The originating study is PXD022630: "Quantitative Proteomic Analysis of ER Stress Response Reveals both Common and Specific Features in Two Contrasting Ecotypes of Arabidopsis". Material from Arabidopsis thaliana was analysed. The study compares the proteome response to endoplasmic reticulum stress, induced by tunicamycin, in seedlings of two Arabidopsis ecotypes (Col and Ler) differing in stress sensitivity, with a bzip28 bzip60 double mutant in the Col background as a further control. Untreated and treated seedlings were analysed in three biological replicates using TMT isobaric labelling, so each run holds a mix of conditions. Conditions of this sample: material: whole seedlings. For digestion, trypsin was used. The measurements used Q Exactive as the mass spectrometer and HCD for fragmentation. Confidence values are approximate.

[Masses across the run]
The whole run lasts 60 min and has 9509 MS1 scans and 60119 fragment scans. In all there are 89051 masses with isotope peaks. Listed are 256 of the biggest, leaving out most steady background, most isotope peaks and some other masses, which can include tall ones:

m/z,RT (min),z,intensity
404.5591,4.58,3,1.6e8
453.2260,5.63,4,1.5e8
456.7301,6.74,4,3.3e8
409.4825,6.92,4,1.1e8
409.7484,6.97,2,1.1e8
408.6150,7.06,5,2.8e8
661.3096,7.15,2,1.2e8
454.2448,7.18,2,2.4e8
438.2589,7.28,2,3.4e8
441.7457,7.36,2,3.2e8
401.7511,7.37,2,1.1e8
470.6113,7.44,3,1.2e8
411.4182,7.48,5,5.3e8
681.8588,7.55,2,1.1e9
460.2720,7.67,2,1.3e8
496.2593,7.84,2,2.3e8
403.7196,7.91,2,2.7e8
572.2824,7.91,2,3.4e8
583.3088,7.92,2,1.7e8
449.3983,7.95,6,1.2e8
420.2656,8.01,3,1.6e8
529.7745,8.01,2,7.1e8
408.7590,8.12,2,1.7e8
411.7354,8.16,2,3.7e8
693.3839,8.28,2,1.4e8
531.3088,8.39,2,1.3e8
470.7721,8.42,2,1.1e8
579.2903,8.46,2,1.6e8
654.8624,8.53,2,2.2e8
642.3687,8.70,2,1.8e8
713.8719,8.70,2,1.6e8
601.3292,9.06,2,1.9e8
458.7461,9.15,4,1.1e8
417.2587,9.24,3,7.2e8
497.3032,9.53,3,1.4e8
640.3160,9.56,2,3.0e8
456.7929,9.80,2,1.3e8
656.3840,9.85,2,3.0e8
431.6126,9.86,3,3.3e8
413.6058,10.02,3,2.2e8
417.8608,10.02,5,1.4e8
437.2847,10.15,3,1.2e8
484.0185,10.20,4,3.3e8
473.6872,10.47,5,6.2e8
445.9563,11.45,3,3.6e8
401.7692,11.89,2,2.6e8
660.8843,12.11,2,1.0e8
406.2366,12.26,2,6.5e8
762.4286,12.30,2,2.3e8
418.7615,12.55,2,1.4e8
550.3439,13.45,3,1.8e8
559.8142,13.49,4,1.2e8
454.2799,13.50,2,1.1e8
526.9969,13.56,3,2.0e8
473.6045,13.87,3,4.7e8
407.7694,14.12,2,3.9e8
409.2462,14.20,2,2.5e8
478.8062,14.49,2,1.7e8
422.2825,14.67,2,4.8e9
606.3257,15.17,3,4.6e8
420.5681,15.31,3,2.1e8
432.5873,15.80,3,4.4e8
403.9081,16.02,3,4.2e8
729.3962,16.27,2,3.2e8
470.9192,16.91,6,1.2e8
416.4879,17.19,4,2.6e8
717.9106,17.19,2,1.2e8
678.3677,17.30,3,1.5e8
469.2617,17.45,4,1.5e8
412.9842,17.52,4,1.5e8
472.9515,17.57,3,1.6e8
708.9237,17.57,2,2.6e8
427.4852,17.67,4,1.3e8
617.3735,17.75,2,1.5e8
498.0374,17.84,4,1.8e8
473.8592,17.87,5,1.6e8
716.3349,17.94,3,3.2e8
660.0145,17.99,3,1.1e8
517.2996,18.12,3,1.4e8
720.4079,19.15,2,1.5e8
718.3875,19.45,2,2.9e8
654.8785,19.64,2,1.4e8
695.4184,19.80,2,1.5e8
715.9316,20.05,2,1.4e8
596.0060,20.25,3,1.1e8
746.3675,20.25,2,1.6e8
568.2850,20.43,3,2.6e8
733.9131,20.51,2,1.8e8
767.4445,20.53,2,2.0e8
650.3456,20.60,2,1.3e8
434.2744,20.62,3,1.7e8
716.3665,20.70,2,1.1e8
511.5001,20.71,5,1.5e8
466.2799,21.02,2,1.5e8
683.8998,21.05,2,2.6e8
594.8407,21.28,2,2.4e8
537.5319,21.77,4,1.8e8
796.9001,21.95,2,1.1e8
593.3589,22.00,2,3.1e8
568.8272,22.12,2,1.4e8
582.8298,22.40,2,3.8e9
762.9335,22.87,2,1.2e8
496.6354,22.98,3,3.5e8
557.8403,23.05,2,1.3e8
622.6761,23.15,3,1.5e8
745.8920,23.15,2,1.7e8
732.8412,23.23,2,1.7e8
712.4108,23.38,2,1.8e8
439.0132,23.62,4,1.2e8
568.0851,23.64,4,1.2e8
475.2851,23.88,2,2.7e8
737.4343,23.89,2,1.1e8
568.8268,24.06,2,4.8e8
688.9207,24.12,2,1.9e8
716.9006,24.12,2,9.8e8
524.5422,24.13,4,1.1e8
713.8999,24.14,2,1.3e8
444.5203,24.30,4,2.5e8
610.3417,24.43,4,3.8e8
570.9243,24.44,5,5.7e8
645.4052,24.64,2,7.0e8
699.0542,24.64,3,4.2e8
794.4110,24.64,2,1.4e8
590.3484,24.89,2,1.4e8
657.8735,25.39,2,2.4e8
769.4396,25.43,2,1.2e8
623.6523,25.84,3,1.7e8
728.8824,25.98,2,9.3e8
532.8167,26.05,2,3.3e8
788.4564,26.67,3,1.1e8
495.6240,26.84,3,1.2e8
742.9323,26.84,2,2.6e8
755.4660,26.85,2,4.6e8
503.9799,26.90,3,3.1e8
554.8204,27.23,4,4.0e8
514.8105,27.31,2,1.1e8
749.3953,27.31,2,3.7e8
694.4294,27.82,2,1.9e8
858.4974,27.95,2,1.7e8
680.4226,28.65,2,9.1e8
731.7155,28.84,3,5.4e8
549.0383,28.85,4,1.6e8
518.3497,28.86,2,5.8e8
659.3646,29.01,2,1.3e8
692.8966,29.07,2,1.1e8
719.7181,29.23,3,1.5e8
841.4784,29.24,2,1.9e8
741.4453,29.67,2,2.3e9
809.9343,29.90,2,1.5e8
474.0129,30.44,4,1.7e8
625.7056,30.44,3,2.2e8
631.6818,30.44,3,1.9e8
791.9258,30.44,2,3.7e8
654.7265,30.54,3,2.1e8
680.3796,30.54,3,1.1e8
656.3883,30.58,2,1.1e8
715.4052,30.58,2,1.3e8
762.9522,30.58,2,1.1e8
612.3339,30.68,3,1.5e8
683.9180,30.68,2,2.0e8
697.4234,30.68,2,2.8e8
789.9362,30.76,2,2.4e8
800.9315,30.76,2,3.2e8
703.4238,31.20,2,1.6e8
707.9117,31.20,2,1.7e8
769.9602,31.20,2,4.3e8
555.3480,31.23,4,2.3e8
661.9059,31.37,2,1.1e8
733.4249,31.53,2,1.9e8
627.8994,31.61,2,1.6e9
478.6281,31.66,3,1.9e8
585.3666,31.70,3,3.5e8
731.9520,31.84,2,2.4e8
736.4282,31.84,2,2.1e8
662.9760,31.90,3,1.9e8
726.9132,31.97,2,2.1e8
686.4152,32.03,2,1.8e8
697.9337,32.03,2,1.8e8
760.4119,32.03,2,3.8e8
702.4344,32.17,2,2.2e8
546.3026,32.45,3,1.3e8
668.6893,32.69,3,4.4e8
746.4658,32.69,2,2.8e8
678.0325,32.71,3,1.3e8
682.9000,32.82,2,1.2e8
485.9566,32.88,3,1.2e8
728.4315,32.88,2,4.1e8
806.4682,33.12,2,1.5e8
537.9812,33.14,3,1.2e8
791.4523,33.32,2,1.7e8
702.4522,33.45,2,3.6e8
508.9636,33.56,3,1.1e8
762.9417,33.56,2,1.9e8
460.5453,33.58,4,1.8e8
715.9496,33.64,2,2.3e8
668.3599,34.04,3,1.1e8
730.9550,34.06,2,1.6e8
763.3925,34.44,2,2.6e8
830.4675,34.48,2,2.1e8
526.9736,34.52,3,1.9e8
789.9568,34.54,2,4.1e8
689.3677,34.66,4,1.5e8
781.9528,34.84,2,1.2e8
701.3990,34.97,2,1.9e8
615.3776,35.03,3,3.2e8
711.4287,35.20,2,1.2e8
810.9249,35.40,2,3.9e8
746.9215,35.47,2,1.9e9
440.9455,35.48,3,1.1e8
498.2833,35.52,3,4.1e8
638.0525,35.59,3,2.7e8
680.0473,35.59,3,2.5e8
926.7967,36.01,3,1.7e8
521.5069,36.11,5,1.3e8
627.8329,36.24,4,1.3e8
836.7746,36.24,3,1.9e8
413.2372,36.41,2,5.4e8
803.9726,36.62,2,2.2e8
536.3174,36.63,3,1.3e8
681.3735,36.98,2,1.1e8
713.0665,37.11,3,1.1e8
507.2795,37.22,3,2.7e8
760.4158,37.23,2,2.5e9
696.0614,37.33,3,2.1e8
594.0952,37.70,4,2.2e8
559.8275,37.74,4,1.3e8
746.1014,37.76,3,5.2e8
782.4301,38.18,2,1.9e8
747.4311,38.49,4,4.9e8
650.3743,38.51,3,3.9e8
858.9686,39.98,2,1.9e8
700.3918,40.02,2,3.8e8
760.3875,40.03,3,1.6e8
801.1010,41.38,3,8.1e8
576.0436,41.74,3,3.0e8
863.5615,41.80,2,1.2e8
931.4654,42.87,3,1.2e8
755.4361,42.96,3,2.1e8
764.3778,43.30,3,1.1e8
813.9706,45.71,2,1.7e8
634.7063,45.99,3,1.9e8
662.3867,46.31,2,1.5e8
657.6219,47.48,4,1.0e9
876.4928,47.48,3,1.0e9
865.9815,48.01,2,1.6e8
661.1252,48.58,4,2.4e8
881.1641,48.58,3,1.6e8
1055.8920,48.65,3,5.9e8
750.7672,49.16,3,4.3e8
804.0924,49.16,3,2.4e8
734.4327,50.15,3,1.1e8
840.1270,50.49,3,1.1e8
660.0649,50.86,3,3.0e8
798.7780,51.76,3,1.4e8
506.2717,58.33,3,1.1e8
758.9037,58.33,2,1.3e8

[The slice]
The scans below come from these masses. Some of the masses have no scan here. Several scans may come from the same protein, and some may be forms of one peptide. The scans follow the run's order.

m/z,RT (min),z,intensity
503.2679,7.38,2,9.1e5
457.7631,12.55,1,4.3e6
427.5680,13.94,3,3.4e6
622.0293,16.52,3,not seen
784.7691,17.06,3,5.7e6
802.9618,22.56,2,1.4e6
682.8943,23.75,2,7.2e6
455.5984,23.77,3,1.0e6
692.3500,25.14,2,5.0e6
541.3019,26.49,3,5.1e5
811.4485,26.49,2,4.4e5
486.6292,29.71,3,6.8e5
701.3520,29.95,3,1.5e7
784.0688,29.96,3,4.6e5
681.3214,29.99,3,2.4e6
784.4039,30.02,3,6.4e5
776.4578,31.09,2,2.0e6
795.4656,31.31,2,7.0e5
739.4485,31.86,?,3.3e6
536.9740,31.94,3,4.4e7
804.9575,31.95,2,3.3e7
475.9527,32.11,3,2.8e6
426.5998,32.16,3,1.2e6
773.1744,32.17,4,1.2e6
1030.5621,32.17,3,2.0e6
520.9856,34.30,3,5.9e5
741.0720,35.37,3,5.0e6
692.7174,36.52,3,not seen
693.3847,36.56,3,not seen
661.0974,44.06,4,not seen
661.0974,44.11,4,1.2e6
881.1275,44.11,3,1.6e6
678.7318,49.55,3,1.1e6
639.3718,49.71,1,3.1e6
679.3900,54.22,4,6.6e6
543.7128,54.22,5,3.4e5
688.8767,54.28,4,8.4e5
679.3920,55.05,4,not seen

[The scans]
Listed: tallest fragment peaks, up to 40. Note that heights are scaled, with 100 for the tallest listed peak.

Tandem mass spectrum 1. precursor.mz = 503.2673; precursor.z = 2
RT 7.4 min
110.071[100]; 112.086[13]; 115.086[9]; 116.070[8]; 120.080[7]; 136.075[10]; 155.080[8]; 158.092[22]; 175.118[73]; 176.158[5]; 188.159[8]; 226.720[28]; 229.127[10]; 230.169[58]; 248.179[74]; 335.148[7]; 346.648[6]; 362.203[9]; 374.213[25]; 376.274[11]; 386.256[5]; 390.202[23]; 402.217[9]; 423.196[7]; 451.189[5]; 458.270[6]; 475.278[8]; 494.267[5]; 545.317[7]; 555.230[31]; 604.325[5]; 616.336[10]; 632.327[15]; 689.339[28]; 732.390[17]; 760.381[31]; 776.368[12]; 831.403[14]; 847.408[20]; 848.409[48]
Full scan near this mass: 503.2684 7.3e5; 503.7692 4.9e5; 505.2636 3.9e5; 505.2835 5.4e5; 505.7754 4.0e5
Annotation: none
Candidates: no confident match

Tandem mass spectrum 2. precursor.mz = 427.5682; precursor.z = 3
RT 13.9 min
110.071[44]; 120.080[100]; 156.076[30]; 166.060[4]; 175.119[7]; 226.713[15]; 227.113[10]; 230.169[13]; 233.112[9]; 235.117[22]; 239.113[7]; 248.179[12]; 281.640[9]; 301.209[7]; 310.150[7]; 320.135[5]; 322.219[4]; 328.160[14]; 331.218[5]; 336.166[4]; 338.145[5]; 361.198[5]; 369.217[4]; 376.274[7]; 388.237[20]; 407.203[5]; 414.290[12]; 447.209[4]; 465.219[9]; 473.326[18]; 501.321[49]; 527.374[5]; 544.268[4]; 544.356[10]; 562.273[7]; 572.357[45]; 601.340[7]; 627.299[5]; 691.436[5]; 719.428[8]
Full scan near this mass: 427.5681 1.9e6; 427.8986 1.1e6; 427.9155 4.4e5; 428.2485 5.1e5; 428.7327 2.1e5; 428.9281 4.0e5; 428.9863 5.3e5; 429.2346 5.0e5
Annotation: y1 (156.08) | y2 (227.11) | y3 (328.16) | y4 (465.22) | y4^2+ (233.11) | y5 (562.27) | y5^2+ (281.64) | b1 (331.22) | b2 (388.24) | b3 (501.32) | b4 (572.36) | b5 (719.43) | y3-H2O (310.15) | y4-H2O (447.21) | a3 (473.33) | a4 (544.36) | a5 (691.44) | int(PH) (235.12) | int(HT) (239.11) | int(PHT) (336.17) | int(PHTA) (407.20) | immonium H (110.07) | immonium F (120.08) | intact tag (230.17)
Candidates:
1) [TMT6plex]-TGLAFPHTAH: 0.99

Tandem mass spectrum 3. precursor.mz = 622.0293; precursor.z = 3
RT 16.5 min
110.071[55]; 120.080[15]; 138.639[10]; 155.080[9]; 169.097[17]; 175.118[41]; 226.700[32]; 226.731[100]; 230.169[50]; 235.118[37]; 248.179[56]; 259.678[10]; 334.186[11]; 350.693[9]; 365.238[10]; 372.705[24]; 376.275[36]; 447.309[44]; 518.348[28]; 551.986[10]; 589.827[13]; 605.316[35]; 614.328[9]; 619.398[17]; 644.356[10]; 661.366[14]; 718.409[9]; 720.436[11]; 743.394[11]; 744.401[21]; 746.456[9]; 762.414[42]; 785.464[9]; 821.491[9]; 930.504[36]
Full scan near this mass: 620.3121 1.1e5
Annotation: y1 (376.28) | y2 (447.31) | y3 (518.35) | y3^2+ (259.68) | y4 (619.40) | y5 (720.44) | y6 (821.49) | b5 (661.37) | b6 (762.41) | b8 (930.50) | b6-H2O (744.40) | intact tag (230.17)
Candidates:
1) [TMT6plex]-TAGTTTPAITTTAAK[TMT6plex]: 0.99

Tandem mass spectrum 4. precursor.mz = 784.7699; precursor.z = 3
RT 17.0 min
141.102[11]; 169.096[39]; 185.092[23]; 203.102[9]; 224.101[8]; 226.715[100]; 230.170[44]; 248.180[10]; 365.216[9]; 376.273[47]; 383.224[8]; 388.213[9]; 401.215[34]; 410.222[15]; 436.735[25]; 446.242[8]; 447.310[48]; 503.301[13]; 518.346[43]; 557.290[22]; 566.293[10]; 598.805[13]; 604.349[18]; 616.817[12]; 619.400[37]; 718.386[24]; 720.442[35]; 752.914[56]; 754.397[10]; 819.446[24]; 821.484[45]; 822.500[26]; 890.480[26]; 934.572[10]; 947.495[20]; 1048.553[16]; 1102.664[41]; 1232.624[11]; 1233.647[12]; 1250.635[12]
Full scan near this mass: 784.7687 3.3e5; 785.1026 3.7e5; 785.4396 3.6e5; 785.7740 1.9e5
Compared with scan 3, the neutral mass is about 488.22 Da heavier. Shared peaks include scan 3's y1, y2, y3, y4, y5 and y6. Shifted by that mass: that scan's b6 to 1250.64 (b11 here).
Annotation: y1 (376.27) | y2 (447.31) | y3 (518.35) | y4 (619.40) | y5 (720.44) | y6 (821.48) | y7 (934.57) | y9 (1102.66) | b3 (503.30) | b4 (604.35) | b5 (718.39) | b6 (819.45) | b7 (890.48) | b8 (947.50) | b9 (1048.55) | b11 (1250.64) | b11-H2O (1232.62) | int(PA-CO) (141.10) | int(PA) (169.10) | int(TT-H2O) (185.09) | int(TT) (203.10) | int(TPAI) (383.22) | intact tag (230.17) | y6 isotope (822.50) | b11-H2O isotope (1233.65)
Candidates:
1) [TMT6plex]-TTATNTAGTTTPAITTTAAK[TMT6plex]: 0.99

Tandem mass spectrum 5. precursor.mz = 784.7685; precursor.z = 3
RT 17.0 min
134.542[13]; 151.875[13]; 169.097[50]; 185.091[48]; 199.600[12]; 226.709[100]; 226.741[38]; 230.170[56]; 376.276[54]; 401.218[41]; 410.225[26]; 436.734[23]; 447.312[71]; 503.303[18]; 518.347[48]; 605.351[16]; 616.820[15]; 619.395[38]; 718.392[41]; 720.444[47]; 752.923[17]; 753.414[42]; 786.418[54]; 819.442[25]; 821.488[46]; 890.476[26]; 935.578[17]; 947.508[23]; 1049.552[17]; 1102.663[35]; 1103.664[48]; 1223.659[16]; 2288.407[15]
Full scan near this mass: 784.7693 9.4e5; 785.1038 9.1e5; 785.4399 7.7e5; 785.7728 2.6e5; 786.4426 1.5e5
The same precursor as scan 4 and at about the same time. Shared peaks include that scan's b8, y1, y2, y3, y4, y5, y6 and y9.
Annotation: y1 (376.28) | y2 (447.31) | y3 (518.35) | y4 (619.40) | y5 (720.44) | y6 (821.49) | y9 (1102.66) | b3 (503.30) | b5 (718.39) | b6 (819.44) | b7 (890.48) | b8 (947.51) | int(PA) (169.10) | intact tag (230.17) | y9 isotope (1103.66)
Candidates:
1) [TMT6plex]-TTATNTAGTTTPAITTTAAK[TMT6plex]: 0.99

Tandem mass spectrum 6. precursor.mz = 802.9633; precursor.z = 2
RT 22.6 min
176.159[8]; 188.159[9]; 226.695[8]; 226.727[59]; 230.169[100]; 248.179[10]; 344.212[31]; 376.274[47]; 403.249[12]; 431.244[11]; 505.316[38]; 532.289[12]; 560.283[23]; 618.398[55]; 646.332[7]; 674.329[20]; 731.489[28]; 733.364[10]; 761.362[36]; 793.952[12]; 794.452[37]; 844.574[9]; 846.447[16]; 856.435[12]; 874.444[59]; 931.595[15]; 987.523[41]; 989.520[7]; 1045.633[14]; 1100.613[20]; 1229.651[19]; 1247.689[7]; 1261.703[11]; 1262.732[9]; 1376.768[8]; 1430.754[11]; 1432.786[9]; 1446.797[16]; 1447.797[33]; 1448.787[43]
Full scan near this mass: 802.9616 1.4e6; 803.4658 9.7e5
Annotation: y1 (376.27) | y2 (505.32) | y3 (618.40) | y7 (1045.63) | y9 (1261.70) | b1 (344.21) | b2 (431.24) | b3 (560.28) | b7 (987.52) | b8 (1100.61) | b9 (1229.65) | a2 (403.25) | a3 (532.29) | prec-H2O^2+ (793.95) | prec-NH3^2+ (794.45) | intact tag (230.17)
Candidates:
1) [TMT6plex]-NSESRLALEK[TMT6plex]: 0.30
2) [TMT6plex]-NSESRLAELK[TMT6plex]: 0.10
The order of two neighbouring residues is in doubt.

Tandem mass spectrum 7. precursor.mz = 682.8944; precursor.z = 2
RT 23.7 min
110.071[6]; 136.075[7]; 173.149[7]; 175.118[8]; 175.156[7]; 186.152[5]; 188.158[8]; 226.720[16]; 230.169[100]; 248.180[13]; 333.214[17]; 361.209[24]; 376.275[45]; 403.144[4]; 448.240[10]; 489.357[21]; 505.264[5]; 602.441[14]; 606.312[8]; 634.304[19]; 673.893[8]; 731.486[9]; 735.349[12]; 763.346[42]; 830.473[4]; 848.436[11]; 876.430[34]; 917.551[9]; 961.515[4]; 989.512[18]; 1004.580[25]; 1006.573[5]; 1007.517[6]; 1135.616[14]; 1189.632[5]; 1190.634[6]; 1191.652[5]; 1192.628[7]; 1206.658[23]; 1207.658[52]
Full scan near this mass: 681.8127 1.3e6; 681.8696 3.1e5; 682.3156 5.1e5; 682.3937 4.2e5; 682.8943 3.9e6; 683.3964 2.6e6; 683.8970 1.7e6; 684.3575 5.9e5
Annotation: y1 (376.28) | y2 (489.36) | y3 (602.44) | y4 (731.49) | y6 (917.55) | y7 (1004.58) | b1 (361.21) | b2 (448.24) | b3 (505.26) | b4 (634.30) | b5 (763.35) | b6 (876.43) | b7 (989.51) | a1 (333.21) | a4 (606.31) | a5 (735.35) | a6 (848.44) | a7 (961.52) | prec-H2O^2+ (673.89) | int(SGEE) (403.14) | intact tag (230.17)
Candidates:
1) [TMT6plex]-MSGEELLK[TMT6plex]: 0.99

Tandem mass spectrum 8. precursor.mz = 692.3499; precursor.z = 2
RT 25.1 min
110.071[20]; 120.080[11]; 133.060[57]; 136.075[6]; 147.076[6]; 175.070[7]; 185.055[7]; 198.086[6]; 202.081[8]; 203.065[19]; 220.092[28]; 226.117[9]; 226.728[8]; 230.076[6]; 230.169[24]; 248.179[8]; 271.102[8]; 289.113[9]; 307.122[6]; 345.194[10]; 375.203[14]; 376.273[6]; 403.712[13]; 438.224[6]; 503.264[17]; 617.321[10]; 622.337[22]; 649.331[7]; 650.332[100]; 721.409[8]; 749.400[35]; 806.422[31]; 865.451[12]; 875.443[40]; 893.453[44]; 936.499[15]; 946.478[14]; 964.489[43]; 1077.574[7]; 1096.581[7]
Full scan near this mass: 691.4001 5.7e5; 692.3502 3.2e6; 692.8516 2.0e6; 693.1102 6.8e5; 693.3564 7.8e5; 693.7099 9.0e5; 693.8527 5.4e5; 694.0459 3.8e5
Annotation: y1 (133.06) | y2 (220.09) | y3 (307.12) | b1 (345.19) | b3 (503.26) | b4 (650.33) | b5 (749.40) | b6 (806.42) | b7 (893.45) | b8 (964.49) | b9 (1077.57) | y2-H2O (202.08) | y2-NH3 (203.07) | y3-H2O (289.11) | b7-H2O (875.44) | b8-H2O (946.48) | a4 (622.34) | a5 (721.41) | a7 (865.45) | a8 (936.50) | int(SS-CO) (147.08) | int(SS) (175.07) | immonium F (120.08) | intact tag (230.17)
Candidates:
1) [TMT6plex]-DTGFVGSALSSN: 0.99

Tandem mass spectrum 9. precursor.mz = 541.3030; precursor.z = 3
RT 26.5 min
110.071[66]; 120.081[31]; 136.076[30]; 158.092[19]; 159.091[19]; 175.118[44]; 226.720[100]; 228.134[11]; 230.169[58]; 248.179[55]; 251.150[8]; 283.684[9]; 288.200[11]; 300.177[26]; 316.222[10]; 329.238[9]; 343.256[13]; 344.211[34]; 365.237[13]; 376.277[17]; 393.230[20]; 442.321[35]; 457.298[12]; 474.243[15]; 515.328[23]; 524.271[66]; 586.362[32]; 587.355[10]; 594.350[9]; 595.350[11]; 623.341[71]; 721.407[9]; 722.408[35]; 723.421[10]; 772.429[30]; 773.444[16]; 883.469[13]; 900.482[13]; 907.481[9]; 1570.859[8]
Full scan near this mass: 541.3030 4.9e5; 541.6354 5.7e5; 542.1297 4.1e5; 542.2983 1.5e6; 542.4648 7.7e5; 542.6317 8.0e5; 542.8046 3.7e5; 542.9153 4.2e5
Annotation: y1 (175.12) | y2 (288.20) | y5 (515.33) | y6 (586.36) | y8 (772.43) | y9 (900.48) | b1 (393.23) | b2 (524.27) | b3 (623.34) | b4 (722.41) | b6 (907.48) | y1-NH3 (158.09) | y9-NH3 (883.47) | a1 (365.24) | a3 (595.35) | int(VQ) (228.13) | immonium Y (136.08) | intact tag (230.17) | y6 isotope (587.36) | b4 isotope (723.42) | y8 isotope (773.44)
Candidates:
1) [TMT6plex]-YMVVQGEAGAVIR: 0.99

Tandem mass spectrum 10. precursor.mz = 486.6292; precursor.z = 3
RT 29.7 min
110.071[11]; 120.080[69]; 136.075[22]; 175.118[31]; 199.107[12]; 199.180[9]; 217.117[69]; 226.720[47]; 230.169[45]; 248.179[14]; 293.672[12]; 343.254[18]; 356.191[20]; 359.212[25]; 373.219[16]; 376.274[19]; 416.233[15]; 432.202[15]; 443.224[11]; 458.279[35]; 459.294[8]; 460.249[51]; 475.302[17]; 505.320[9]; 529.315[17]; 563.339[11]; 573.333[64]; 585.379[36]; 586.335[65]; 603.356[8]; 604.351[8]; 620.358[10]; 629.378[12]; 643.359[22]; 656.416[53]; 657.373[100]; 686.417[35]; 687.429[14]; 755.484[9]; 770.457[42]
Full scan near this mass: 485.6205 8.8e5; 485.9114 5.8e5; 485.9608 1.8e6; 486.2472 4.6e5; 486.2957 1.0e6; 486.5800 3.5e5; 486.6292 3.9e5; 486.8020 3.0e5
Annotation: y1 (175.12) | y3 (373.22) | y4 (460.25) | y5 (573.33) | y6 (686.42) | b1 (359.21) | b2 (458.28) | b3 (586.34) | b4 (657.37) | b5 (770.46) | y3-NH3 (356.19) | y4-NH3 (443.22) | a4 (629.38) | int(PT) (199.11) | intact tag (230.17) | y6 isotope (687.43)
Candidates:
1) [TMT6plex]-EVQALILSPTR picked at isotope +2: 0.99

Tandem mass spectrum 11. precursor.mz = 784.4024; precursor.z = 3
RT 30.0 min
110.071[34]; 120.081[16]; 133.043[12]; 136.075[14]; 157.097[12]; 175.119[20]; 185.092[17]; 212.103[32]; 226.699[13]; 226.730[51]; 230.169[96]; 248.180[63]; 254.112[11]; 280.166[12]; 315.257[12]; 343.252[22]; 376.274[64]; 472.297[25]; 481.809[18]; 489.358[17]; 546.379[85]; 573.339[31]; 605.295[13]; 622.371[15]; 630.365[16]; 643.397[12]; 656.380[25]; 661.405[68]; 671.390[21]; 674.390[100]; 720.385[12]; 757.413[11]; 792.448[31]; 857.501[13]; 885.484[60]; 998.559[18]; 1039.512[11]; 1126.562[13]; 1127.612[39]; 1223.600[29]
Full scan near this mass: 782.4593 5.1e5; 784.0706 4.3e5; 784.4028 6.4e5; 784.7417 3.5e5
Annotation: y1 (376.27) | y2 (489.36) | y3 (546.38) | y4 (661.41) | y5 (792.45) | y7 (1039.51) | y9 (1223.60) | b1 (343.25) | b2 (472.30) | b3 (573.34) | b4 (674.39) | b6 (885.48) | b7 (998.56) | b8 (1127.61) | y4-H2O (643.40) | b4-H2O (656.38) | a1 (315.26) | a6 (857.50) | int(PS-CO) (157.10) | int(PS) (185.09) | int(PN) (212.10) | immonium C(cam) (133.04) | intact tag (230.17)
Candidates:
1) [TMT6plex]-IETTPNLEPSSC[Carbamidomethyl]MN[Deamidated]GLK[TMT6plex] picked at isotope +1: 0.90

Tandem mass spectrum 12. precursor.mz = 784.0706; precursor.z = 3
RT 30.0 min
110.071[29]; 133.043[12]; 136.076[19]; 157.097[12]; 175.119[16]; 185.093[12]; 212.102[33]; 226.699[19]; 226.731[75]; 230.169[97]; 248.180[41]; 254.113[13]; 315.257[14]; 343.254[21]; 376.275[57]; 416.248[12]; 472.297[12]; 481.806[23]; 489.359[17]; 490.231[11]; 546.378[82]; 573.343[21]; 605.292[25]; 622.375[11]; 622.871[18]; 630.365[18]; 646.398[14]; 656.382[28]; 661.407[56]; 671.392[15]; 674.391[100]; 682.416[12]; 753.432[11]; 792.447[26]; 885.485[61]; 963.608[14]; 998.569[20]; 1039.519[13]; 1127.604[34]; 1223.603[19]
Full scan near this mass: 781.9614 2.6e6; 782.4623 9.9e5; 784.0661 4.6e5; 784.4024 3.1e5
Annotation: y1 (376.28) | y2 (489.36) | y3 (546.38) | y4 (661.41) | y5 (792.45) | y9 (1223.60) | b1 (343.25) | b2 (472.30) | b3 (573.34) | b4 (674.39) | b6 (885.49) | b7 (998.57) | b8 (1127.60) | b4-H2O (656.38) | b5-H2O (753.43) | a1 (315.26) | a4 (646.40) | int(PS-CO) (157.10) | int(PS) (185.09) | int(PN) (212.10) | immonium C(cam) (133.04) | intact tag (230.17)
Candidates:
1) [TMT6plex]-IETTPNLEPSSC[Carbamidomethyl]MN[Deamidated]GLK[TMT6plex]: 0.99

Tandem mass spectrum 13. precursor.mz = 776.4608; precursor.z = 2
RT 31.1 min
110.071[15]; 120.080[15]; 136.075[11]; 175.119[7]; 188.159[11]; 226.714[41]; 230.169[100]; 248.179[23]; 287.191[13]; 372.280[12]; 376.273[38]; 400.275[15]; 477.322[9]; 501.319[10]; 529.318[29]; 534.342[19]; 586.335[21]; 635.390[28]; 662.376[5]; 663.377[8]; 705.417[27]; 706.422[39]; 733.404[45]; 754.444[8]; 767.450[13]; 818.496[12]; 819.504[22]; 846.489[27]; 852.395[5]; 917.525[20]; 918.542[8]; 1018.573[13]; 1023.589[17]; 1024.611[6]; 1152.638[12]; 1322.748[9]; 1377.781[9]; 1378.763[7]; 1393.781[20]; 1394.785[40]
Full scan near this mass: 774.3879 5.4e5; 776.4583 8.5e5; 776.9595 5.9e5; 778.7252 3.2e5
Annotation: y1 (376.27) | y2 (477.32) | y3 (534.34) | y4 (635.39) | y5 (706.42) | y6 (819.50) | y8 (1023.59) | y9 (1152.64) | b1 (287.19) | b2 (400.28) | b3 (529.32) | b4 (586.34) | b5 (733.40) | b6 (846.49) | b7 (917.53) | b8 (1018.57) | a2 (372.28) | a3 (501.32) | a5 (705.42) | a6 (818.50) | prec-H2O^2+ (767.45) | immonium F (120.08) | intact tag (230.17) | b7 isotope (918.54)
Candidates:
1) [TMT6plex]-GLEGFIATGTK[TMT6plex]: 0.99

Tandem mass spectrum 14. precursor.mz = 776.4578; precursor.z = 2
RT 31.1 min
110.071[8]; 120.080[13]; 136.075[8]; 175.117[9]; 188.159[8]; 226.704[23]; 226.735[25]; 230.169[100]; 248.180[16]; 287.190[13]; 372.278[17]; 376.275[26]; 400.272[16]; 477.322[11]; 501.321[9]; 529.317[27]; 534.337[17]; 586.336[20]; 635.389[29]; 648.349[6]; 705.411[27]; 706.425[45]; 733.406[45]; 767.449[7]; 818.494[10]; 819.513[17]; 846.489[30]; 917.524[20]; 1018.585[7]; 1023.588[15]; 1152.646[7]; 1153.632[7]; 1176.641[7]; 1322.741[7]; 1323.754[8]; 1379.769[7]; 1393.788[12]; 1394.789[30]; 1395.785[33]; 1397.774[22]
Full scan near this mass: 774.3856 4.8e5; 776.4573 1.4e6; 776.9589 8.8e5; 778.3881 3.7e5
The same precursor as scan 13 and at about the same time. Shared peaks include scan 13's y1, y2, y3, y4, y5, y6, y8 and y9.
Annotation: y1 (376.28) | y2 (477.32) | y3 (534.34) | y4 (635.39) | y5 (706.43) | y6 (819.51) | y8 (1023.59) | y9 (1152.65) | b1 (287.19) | b2 (400.27) | b3 (529.32) | b4 (586.34) | b5 (733.41) | b6 (846.49) | b7 (917.52) | b8 (1018.59) | b10 (1176.64) | a2 (372.28) | a3 (501.32) | a5 (705.41) | a6 (818.49) | prec-H2O^2+ (767.45) | immonium F (120.08) | intact tag (230.17) | y9 isotope (1153.63)
Candidates:
1) [TMT6plex]-GLEGFIATGTK[TMT6plex]: 0.99

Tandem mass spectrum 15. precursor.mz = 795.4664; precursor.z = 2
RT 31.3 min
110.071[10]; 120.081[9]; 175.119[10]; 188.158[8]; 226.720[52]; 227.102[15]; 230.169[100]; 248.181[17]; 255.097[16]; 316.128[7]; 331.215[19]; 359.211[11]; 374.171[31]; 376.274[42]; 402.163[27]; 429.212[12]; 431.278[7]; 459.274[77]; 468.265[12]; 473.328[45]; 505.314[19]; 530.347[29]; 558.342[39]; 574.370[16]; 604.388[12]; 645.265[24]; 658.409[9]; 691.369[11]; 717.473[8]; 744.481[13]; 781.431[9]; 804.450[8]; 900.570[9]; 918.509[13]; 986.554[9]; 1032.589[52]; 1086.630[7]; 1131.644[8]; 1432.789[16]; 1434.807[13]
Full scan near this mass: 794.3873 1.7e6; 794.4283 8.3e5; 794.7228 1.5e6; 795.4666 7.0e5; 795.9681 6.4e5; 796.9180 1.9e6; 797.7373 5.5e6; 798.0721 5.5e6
Annotation: y1 (376.27) | y2 (505.31) | y3 (604.39) | y4 (717.47) | y5^2+ (468.27) | y6 (1032.59) | y7 (1131.64) | b1 (331.22) | b2 (459.27) | b3 (558.34) | b6 (986.55) | y5-NH3 (918.51) | a2 (431.28) | a3 (530.35) | int(PW[Dioxidation]) (316.13) | int(PW[Dioxidation]L) (429.21) | intact tag (230.17)
Candidates:
1) [TMT6plex]-TQVPW[Dioxidation]LVEK[TMT6plex]: 0.90

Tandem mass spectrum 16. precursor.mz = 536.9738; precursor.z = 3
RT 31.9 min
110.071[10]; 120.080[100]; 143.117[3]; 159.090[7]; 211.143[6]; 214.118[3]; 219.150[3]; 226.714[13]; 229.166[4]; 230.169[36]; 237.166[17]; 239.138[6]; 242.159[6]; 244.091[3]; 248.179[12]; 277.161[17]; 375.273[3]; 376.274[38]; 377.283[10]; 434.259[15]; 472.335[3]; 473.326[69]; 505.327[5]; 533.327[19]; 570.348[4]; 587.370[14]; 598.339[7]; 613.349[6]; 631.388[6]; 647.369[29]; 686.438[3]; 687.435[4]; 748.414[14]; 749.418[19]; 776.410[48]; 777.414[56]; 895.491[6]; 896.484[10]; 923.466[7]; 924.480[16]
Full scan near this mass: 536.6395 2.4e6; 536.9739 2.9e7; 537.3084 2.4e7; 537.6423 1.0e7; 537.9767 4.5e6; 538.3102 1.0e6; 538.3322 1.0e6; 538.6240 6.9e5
Annotation: y1 (376.27) | y2 (473.33) | y2^2+ (237.17) | y3 (587.37) | y4 (686.44) | b2 (434.26) | b3 (533.33) | b4 (647.37) | b5 (776.41) | y3-NH3 (570.35) | a3 (505.33) | a5 (748.41) | int(VN) (214.12) | int(NE) (244.09) | immonium F (120.08) | intact tag (230.17) | y1 isotope (377.28)
Candidates:
1) [TMT6plex]-FGVNEFVNPK[TMT6plex]: 0.99

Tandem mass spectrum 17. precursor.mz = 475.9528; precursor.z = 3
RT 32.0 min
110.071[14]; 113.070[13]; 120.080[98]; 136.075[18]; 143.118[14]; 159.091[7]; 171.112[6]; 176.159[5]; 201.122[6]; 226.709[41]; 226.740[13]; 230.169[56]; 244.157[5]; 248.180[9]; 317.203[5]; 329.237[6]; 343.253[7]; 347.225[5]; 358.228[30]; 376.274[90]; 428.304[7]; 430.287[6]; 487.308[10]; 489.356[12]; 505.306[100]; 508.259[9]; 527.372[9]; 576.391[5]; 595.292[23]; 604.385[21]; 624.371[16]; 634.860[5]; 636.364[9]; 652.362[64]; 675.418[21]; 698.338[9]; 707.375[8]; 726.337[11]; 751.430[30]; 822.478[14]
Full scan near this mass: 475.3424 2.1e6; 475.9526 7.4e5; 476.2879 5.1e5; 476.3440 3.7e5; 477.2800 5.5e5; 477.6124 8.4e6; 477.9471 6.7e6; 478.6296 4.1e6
Annotation: y1 (376.27) | y3 (604.39) | y4 (675.42) | b1 (358.23) | b3 (652.36) | b4 (751.43) | b5 (822.48) | y2-H2O (487.31) | y2-H2O^2+ (244.16) | a3 (624.37) | int(VA-CO) (143.12) | int(VA) (171.11) | immonium F (120.08) | intact tag (230.17)
Candidates:
1) [TMT6plex]-QFFVAVEK[TMT6plex]: 0.99

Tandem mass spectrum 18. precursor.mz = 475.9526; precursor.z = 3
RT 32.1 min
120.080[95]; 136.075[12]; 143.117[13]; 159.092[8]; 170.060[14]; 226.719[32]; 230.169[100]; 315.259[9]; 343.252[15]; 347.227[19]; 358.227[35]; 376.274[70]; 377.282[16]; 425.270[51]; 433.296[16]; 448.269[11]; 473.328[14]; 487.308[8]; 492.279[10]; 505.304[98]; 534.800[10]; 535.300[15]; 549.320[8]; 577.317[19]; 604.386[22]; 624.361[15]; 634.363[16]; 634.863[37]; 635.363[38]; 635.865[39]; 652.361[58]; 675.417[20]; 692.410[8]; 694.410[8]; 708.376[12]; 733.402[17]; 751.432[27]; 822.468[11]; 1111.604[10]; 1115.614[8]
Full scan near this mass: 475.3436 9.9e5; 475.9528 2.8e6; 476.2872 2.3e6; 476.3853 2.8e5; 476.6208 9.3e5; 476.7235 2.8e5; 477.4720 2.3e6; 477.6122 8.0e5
The same precursor as scan 17 and at about the same time. Recurring here: scan 17's b1, b3, b4, b5, y1, y3 and y4.
Annotation: y1 (376.27) | y3 (604.39) | y4 (675.42) | b1 (358.23) | b3 (652.36) | b4 (751.43) | b5 (822.47) | y2-H2O (487.31) | a3 (624.36) | immonium F (120.08) | intact tag (230.17) | y1 isotope (377.28)
Candidates:
1) [TMT6plex]-QFFVAVEK[TMT6plex]: 0.99

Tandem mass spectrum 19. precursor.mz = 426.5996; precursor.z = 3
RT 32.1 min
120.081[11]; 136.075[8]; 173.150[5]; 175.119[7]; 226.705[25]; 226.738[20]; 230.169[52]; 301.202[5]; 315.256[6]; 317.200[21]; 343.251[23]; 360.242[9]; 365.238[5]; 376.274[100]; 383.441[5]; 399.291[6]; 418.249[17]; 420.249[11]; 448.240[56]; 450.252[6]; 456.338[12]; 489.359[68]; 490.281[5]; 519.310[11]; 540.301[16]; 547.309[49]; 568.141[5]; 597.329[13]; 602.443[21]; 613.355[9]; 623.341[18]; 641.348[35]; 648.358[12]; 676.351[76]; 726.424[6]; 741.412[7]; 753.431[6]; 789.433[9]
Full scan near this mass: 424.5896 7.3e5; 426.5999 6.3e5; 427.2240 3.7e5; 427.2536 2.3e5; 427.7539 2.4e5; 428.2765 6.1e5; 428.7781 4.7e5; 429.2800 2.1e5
Annotation: y1 (376.27) | y2 (489.36) | y3 (602.44) | b1 (317.20) | b2 (448.24) | b3 (547.31) | b4 (676.35) | b5 (789.43) | a2 (420.25) | a3 (519.31) | a4 (648.36) | intact tag (230.17)
Candidates:
1) [TMT6plex]-SMVELLK[TMT6plex]: 0.99

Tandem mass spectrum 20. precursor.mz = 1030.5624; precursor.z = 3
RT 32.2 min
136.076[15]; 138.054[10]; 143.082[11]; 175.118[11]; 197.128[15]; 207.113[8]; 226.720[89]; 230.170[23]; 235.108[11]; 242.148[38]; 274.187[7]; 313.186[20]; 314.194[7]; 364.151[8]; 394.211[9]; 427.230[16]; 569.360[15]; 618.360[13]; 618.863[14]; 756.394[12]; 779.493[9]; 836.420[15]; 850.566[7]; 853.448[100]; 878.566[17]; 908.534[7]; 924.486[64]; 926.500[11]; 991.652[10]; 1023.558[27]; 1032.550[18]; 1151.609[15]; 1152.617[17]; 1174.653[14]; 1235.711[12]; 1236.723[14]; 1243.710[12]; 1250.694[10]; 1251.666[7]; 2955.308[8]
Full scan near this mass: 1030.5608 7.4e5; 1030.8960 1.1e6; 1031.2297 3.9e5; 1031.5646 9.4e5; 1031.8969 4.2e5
Annotation: y1 (175.12) | y2 (274.19) | y7 (756.39) | y8 (853.45) | y8^2+ (427.23) | y9 (924.49) | y10 (1023.56) | y11 (1151.61) | y12 (1250.69) | b2 (143.08) | b3 (242.15) | b4 (313.19) | y8-NH3 (836.42) | int(AY-CO) (207.11) | int(AY) (235.11) | int(AYE) (364.15) | int(APPQ) (394.21) | int(PNK[TMT6plex]) (569.36) | int(PNK[TMT6plex]PL) (779.49) | int(PNK[TMT6plex]PLV) (878.57) | immonium Y (136.08) | intact tag (230.17) | b4 isotope (314.19) | y11 isotope (1152.62)
Candidates:
1) AAVAYEPNK[TMT6plex]PLVIEDVQVAPPQAGEVR: 0.90

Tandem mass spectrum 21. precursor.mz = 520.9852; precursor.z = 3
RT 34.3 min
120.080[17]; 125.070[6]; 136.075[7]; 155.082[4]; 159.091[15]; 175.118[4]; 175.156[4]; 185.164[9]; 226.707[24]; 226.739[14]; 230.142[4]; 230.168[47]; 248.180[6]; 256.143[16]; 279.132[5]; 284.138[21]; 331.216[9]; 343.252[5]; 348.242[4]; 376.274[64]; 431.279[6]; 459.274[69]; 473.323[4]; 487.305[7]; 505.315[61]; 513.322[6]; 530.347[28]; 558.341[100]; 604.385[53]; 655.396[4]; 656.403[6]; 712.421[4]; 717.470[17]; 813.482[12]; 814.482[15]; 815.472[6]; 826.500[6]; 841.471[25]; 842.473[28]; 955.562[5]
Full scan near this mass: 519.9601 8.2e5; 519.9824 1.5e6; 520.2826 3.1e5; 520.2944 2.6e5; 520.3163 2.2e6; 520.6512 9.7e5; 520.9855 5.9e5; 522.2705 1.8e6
Annotation: y1 (376.27) | y2 (505.32) | y3 (604.39) | y4 (717.47) | b1 (331.22) | b2 (459.27) | b3 (558.34) | b4 (655.40) | b5 (841.47) | y2-H2O (487.31) | a2 (431.28) | a3 (530.35) | a5 (813.48) | int(PW-CO) (256.14) | int(PW) (284.14) | immonium W (159.09) | intact tag (230.17) | b4 isotope (656.40) | a5 isotope (814.48) | a5 2nd isotope (815.47) | b5 isotope (842.47)
Candidates:
1) [TMT6plex]-TQVPWLVEK[TMT6plex] picked at isotope +3: 0.99

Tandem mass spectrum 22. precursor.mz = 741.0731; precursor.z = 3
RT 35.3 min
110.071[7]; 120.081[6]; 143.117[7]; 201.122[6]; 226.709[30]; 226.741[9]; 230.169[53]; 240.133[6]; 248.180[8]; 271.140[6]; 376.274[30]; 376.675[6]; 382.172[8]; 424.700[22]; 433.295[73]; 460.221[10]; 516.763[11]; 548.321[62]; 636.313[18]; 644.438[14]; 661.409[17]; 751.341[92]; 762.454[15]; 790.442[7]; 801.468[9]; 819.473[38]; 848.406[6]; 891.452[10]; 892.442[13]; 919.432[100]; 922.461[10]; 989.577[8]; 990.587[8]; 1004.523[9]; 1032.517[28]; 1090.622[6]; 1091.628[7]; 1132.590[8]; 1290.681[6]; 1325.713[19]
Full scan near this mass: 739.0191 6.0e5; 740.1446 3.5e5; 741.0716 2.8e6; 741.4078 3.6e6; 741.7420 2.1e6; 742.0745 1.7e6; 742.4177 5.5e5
Annotation: y1 (376.27) | y2 (433.30) | y3 (548.32) | y4 (661.41) | y5 (762.45) | y6 (819.47) | y8 (989.58) | y9 (1090.62) | b4 (636.31) | b5 (751.34) | b7 (919.43) | b8 (1032.52) | y6-H2O (801.47) | a8 (1004.52) | int(VT) (201.12) | intact tag (230.17) | y8 isotope (990.59) | y9 isotope (1091.63)
Candidates:
1) [TMT6plex]-AGYDDPAIVTGIGTIDGK[TMT6plex]: 0.99

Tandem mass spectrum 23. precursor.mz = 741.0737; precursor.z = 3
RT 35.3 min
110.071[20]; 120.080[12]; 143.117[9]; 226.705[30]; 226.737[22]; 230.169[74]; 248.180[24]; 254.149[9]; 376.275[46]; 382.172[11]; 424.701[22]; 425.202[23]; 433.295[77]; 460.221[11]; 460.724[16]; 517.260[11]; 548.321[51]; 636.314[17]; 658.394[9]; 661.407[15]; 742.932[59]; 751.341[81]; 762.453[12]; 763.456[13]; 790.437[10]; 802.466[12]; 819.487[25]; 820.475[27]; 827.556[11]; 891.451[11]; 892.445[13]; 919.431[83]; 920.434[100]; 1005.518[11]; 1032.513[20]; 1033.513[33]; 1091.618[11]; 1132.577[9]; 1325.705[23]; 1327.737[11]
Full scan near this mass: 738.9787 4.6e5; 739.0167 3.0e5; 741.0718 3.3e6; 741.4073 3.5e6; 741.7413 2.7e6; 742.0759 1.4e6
Same precursor as scan 22 and at about the same time. The peaks in common include scan 22's b5, b7, b8, y1, y2, y3, y4 and y5.
Annotation: y1 (376.28) | y2 (433.30) | y3 (548.32) | y4 (661.41) | y5 (762.45) | b4 (636.31) | b5 (751.34) | b7 (919.43) | b8 (1032.51) | intact tag (230.17)
Candidates:
1) [TMT6plex]-AGYDDPAIVTGIGTIDGK[TMT6plex]: 0.99

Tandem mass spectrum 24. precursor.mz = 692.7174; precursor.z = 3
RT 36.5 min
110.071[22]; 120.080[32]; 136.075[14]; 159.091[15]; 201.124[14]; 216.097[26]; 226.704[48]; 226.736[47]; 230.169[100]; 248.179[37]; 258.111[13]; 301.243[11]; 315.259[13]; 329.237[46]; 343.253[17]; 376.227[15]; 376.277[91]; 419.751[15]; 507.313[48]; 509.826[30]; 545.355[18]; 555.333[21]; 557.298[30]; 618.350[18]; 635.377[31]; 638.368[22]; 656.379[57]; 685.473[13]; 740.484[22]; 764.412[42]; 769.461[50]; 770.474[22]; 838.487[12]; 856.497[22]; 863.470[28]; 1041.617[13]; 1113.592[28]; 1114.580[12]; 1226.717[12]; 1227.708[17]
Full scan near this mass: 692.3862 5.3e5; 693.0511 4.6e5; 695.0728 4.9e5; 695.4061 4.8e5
Annotation: y1 (376.28) | y2 (507.31) | y3 (635.38) | y4 (764.41) | b1 (329.24) | b3 (555.33) | b4 (656.38) | b5 (769.46) | b6 (856.50) | b8 (1113.59) | y3-NH3 (618.35) | b4-H2O (638.37) | b6-H2O (838.49) | a1 (301.24) | int(LS) (201.12) | int(SQ) (216.10) | int(QE) (258.11) | intact tag (230.17) | b5 isotope (770.47) | b8 isotope (1114.58)
Candidates:
1) [TMT6plex]-VPETLSQEVVEQMK[TMT6plex] picked at isotope +1: 0.99

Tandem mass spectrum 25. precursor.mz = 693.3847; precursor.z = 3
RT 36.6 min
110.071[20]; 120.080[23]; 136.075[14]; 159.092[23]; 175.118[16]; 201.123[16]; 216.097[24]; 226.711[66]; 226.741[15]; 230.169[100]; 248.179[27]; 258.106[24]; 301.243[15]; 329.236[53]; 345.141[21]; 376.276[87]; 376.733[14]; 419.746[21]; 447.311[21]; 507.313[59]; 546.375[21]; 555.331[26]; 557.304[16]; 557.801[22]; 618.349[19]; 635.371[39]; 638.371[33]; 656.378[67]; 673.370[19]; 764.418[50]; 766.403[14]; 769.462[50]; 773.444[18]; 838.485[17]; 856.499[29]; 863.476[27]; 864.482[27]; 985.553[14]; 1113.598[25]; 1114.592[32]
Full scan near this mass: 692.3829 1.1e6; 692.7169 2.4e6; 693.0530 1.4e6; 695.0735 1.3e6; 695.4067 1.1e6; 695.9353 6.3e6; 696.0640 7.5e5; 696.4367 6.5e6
Annotation: y1 (376.28) | y2 (507.31) | y3 (635.37) | y4 (764.42) | y5 (863.48) | b1 (329.24) | b3 (555.33) | b4 (656.38) | b5 (769.46) | b6 (856.50) | b8 (1113.60) | y3-NH3 (618.35) | b4-H2O (638.37) | b6-H2O (838.49) | a1 (301.24) | int(LS) (201.12) | int(SQ) (216.10) | int(QE) (258.11) | int(SQE) (345.14) | intact tag (230.17) | y5 isotope (864.48) | b8 isotope (1114.59)
Candidates:
1) [TMT6plex]-VPETLSQEVVEQMK[TMT6plex] picked at isotope +3: 0.95

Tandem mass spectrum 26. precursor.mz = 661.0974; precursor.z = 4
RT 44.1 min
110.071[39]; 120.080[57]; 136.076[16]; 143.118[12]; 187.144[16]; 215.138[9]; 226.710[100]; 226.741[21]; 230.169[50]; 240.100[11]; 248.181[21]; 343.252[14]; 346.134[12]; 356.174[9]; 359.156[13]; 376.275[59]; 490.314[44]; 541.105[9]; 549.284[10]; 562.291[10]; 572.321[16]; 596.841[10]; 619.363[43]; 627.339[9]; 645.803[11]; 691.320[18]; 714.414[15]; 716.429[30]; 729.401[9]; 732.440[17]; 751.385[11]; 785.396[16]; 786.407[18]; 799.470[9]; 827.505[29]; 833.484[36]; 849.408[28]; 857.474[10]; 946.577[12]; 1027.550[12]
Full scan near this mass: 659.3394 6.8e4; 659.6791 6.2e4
Annotation: y1 (376.28) | y2 (490.31) | y3 (619.36) | y4 (732.44) | y5 (833.48) | y6 (946.58) | y17^4+ (549.28) | b3 (562.29) | b4 (691.32) | b6 (849.41) | y4-H2O (714.41) | b6-CH4SO (785.40) | int(TEQ) (359.16) | immonium F (120.08) | intact tag (230.17)
Candidates:
1) [TMT6plex]-M[Oxidation]ANETGLDFTEQIITLENK[TMT6plex]: 0.99

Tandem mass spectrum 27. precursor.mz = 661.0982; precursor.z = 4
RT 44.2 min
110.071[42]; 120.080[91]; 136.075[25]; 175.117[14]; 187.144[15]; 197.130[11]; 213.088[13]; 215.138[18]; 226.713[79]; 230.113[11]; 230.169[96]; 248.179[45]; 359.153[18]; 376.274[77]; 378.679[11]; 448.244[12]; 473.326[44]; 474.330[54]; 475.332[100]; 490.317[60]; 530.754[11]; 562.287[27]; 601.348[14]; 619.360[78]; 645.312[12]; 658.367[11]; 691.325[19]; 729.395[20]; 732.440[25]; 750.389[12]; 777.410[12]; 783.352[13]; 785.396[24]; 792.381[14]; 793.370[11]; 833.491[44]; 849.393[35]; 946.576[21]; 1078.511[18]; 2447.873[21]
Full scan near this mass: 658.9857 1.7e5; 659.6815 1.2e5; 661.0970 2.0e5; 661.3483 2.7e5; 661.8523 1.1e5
Same precursor as scan 26 and at about the same time. The peaks in common include that scan's b4, b6, y1, y2, y3, y4, y5 and y6.
Annotation: y1 (376.27) | y2 (490.32) | y3 (619.36) | y4 (732.44) | y5 (833.49) | y6 (946.58) | b2 (448.24) | b3 (562.29) | b4 (691.33) | b5 (792.38) | b6 (849.39) | y3-H2O (601.35) | b6-CH4SO (785.40) | int(IT-CO) (187.14) | int(IT-H2O) (197.13) | int(IT) (215.14) | int(TEQ) (359.15) | immonium F (120.08) | intact tag (230.17)
Candidates:
1) [TMT6plex]-M[Oxidation]ANETGLDFTEQIITLENK[TMT6plex]: 0.99

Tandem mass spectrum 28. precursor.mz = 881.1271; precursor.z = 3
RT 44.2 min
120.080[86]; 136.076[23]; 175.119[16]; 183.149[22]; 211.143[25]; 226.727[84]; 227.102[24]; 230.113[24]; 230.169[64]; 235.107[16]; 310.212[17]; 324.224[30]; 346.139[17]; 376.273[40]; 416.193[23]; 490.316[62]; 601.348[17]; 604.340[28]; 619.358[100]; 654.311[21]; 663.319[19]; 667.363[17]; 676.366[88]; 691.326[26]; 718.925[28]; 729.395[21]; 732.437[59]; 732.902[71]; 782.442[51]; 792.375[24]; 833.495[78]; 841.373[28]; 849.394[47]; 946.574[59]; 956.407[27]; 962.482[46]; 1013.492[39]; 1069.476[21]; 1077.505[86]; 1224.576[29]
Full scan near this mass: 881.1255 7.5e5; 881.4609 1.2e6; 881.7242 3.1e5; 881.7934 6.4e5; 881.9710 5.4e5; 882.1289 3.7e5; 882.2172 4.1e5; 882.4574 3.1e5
The same neutral mass as scan 26, at another charge and at about the same time. Shared peaks include scan 26's b4, b6, y1, y2, y3, y4, y5 and y6.
Annotation: y1 (376.27) | y2 (490.32) | y3 (619.36) | y4 (732.44) | y5 (833.50) | y6 (946.57) | b4 (691.33) | b5 (792.38) | b6 (849.39) | b7 (962.48) | b8 (1077.51) | b9 (1224.58) | y3-H2O (601.35) | immonium F (120.08) | intact tag (230.17)
Candidates:
1) [TMT6plex]-M[Oxidation]ANETGLDFTEQIITLENK[TMT6plex]: 0.99

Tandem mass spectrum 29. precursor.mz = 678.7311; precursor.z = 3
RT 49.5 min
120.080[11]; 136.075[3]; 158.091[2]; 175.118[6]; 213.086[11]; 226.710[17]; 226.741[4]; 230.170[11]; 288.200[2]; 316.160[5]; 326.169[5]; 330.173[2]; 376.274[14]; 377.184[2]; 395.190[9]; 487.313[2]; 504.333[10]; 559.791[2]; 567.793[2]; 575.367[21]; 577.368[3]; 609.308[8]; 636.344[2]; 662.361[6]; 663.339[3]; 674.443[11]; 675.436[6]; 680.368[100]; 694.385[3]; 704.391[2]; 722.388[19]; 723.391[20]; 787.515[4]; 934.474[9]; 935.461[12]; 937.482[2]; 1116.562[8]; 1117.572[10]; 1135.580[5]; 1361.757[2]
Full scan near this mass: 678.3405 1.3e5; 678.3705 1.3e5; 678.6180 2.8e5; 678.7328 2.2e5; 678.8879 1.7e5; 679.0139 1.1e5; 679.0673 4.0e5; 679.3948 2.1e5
Annotation: y1 (376.27) | y2 (504.33) | y3 (575.37) | y4 (674.44) | y5 (787.52) | b3 (609.31) | b4 (722.39) | b6 (934.47) | y2-NH3 (487.31) | b4-H2O (704.39) | b8-H2O (1116.56) | int(LPD) (326.17) | immonium Y (136.08) | intact tag (230.17) | y4 isotope (675.44) | b8-H2O isotope (1117.57)
Candidates:
1) [TMT6plex]-DYTLPDLSLLVAQK[TMT6plex]: 0.99

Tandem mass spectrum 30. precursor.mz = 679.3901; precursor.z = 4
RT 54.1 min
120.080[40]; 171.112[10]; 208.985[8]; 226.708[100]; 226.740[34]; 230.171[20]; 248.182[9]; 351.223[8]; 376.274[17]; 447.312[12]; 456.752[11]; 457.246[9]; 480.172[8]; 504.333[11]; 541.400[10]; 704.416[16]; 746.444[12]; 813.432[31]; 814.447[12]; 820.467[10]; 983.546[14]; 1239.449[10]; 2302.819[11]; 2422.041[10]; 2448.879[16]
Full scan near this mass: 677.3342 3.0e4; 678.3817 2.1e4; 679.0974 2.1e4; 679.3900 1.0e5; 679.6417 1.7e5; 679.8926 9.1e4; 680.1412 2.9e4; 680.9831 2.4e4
Annotation: y1 (376.27) | y2 (447.31) | y3 (504.33) | y5 (704.42) | b6 (813.43) | b8 (983.55) | immonium F (120.08) | intact tag (230.17) | b6 isotope (814.45)
Candidates:
1) [TMT6plex]-VEPGSNVAIFGLGTVGLAVAEGAK[TMT6plex]: 0.90

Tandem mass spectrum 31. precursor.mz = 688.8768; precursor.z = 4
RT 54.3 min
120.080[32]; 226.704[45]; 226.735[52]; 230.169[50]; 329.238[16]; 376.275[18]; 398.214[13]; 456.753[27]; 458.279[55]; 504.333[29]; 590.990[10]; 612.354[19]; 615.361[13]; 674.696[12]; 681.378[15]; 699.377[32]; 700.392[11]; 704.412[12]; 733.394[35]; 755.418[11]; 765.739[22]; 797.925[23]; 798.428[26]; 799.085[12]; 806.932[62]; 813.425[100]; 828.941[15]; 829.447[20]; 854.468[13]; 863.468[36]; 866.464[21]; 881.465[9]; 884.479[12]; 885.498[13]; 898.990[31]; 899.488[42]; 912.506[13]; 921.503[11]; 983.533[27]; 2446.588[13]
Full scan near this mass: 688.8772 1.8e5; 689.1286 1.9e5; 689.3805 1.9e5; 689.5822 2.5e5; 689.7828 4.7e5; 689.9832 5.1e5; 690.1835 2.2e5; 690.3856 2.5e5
Against scan 30, this peptide measures about 37.95 Da heavier. The peaks in common include scan 30's b6, b8, y1 and y3.
Annotation: y1 (376.28) | y3 (504.33) | y14^2+ (755.42) | y15^2+ (828.94) | y16^2+ (885.50) | b1 (329.24) | b2 (458.28) | b4 (612.35) | b5 (699.38) | b6 (813.43) | b7 (912.51) | b8 (983.53) | b5-H2O (681.38) | immonium F (120.08) | intact tag (230.17) | b5 isotope (700.39) | y15^2+ isotope (829.45)
Candidates:
1) [TMT6plex]-VEPGSNVAIFGLGTVGLAVAEGAK[TMT6plex] and a calcium ion in place of two protons (+37.947 Da), position not fixed by the fragments: 0.90

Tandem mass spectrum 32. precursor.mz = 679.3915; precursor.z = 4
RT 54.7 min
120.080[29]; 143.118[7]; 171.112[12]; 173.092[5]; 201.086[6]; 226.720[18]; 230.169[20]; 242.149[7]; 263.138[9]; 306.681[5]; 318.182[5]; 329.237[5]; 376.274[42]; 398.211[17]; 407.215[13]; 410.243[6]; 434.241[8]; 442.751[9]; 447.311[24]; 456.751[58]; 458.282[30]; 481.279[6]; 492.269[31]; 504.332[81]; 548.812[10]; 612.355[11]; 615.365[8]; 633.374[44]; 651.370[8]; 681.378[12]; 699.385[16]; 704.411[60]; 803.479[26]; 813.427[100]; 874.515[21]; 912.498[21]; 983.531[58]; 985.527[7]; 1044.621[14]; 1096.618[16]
The same precursor as scan 30. Shared peaks include that scan's b6, b8, y1, y2, y3 and y5.
Annotation: y1 (376.27) | y2 (447.31) | y3 (504.33) | y4 (633.37) | y5 (704.41) | y6 (803.48) | y7 (874.52) | y9 (1044.62) | b1 (329.24) | b2 (458.28) | b4 (612.36) | b5 (699.39) | b6 (813.43) | b7 (912.50) | b8 (983.53) | b9 (1096.62) | y4-H2O (615.37) | b5-H2O (681.38) | int(VA-CO) (143.12) | int(VA) (171.11) | int(AE-CO) (173.09) | int(AE) (201.09) | int(GLA) (242.15) | int(IFG) (318.18) | immonium F (120.08) | intact tag (230.17)
Candidates:
1) [TMT6plex]-VEPGSNVAIFGLGTVGLAVAEGAK[TMT6plex]: 0.99

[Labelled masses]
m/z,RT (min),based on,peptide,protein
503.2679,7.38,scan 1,unassigned,-
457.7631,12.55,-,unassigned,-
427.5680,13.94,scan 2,[TMT6plex]-TGLAFPHTAH,SBP1
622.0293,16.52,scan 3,[TMT6plex]-TAGTTTPAITTTAAK[TMT6plex],NAD(P)H dehydrogenase (quinone) (A0A178V404)
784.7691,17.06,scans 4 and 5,[TMT6plex]-TTATNTAGTTTPAITTTAAK[TMT6plex],NAD(P)H dehydrogenase (quinone) (A0A178V404)
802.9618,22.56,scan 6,[TMT6plex]-NSESRLALEK[TMT6plex] (only a guess),-
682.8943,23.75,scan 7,[TMT6plex]-MSGEELLK[TMT6plex],CAC3
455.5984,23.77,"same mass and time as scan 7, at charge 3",[TMT6plex]-MSGEELLK[TMT6plex],CAC3
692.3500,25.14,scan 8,[TMT6plex]-DTGFVGSALSSN,SBP1
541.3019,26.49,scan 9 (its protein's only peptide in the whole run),[TMT6plex]-YMVVQGEAGAVIR,PRF2 (rests on one peptide)
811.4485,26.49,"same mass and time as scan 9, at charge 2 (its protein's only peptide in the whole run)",[TMT6plex]-YMVVQGEAGAVIR,PRF2 (rests on one peptide)
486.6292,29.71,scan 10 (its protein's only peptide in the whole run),[TMT6plex]-EVQALILSPTR picked at isotope +2,EIF4A3 (rests on one peptide)
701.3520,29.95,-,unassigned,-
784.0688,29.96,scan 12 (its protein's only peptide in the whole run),[TMT6plex]-IETTPNLEPSSC[Carbamidomethyl]MN[Deamidated]GLK[TMT6plex],DRB1 (rests on one peptide)
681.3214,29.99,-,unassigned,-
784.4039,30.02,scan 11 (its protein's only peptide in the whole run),[TMT6plex]-IETTPNLEPSSC[Carbamidomethyl]MN[Deamidated]GLK[TMT6plex] picked at isotope +1,DRB1 (rests on one peptide)
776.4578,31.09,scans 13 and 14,[TMT6plex]-GLEGFIATGTK[TMT6plex],SH3P1
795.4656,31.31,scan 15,[TMT6plex]-TQVPW[Dioxidation]LVEK[TMT6plex],ADH2
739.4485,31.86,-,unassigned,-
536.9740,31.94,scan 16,[TMT6plex]-FGVNEFVNPK[TMT6plex],ADH2
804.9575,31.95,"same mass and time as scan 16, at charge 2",[TMT6plex]-FGVNEFVNPK[TMT6plex],ADH2
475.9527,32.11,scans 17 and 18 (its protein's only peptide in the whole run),[TMT6plex]-QFFVAVEK[TMT6plex],EIF4A3 (rests on one peptide)
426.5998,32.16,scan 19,[TMT6plex]-SMVELLK[TMT6plex],CAC3
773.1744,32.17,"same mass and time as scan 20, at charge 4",AAVAYEPNK[TMT6plex]PLVIEDVQVAPPQAGEVR,ADH2
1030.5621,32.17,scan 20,AAVAYEPNK[TMT6plex]PLVIEDVQVAPPQAGEVR,ADH2
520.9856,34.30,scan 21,[TMT6plex]-TQVPWLVEK[TMT6plex] picked at isotope +3,ADH2
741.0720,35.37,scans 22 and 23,[TMT6plex]-AGYDDPAIVTGIGTIDGK[TMT6plex],CAC3
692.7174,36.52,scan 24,[TMT6plex]-VPETLSQEVVEQMK[TMT6plex] picked at isotope +1,NAD(P)H dehydrogenase (quinone) (A0A178V404)
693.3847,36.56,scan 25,[TMT6plex]-VPETLSQEVVEQMK[TMT6plex] picked at isotope +3,NAD(P)H dehydrogenase (quinone) (A0A178V404)
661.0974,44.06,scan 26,[TMT6plex]-M[Oxidation]ANETGLDFTEQIITLENK[TMT6plex],CAC3
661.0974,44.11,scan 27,[TMT6plex]-M[Oxidation]ANETGLDFTEQIITLENK[TMT6plex],CAC3
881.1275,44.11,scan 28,[TMT6plex]-M[Oxidation]ANETGLDFTEQIITLENK[TMT6plex],CAC3
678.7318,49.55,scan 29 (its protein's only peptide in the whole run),[TMT6plex]-DYTLPDLSLLVAQK[TMT6plex],PTB (rests on one peptide)
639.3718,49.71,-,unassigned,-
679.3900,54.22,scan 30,[TMT6plex]-VEPGSNVAIFGLGTVGLAVAEGAK[TMT6plex],ADH2
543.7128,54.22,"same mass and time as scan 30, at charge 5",[TMT6plex]-VEPGSNVAIFGLGTVGLAVAEGAK[TMT6plex],ADH2
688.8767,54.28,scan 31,[TMT6plex]-VEPGSNVAIFGLGTVGLAVAEGAK[TMT6plex] with a calcium ion in place of two protons (+37.947 Da); the site is not settled,ADH2
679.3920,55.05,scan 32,[TMT6plex]-VEPGSNVAIFGLGTVGLAVAEGAK[TMT6plex],ADH2

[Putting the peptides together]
- Scans 2 and 8: 2 peptides of Selenium-binding protein 1 (SBP1, O23264). These scans cover residues 148-157 and 280-291 of its 490 residues.
- Scans 3, 4, 5, 24 and 25: 3 peptides of NAD(P)H dehydrogenase (quinone) (AXX17_At4g41850, A0A178V404). These scans cover residues 49-68 and 110-123 of its 273 residues.
- Scans 7, 19, 22, 23, 26, 27 and 28: 4 peptides of Acetyl-coenzyme A carboxylase carboxyl transferase subunit alpha, chloroplastic (CAC3, Q9LD43). These scans cover residues 117-135, 183-200, 389-396 and 674-680 of its 769 residues.
- Scans 10, 17 and 18: 2 peptides of Eukaryotic initiation factor 4A-III homolog (EIF4A3, Q94A52). These scans cover residues 103-113 and 250-257 of its 408 residues.
- Scans 15, 16, 20, 21, 30, 31 and 32: 4 peptides of Alcohol dehydrogenase class-3 (ADH2, Q96533). These scans cover residues 12-38, 192-215, 238-247 and 329-337 of its 379 residues.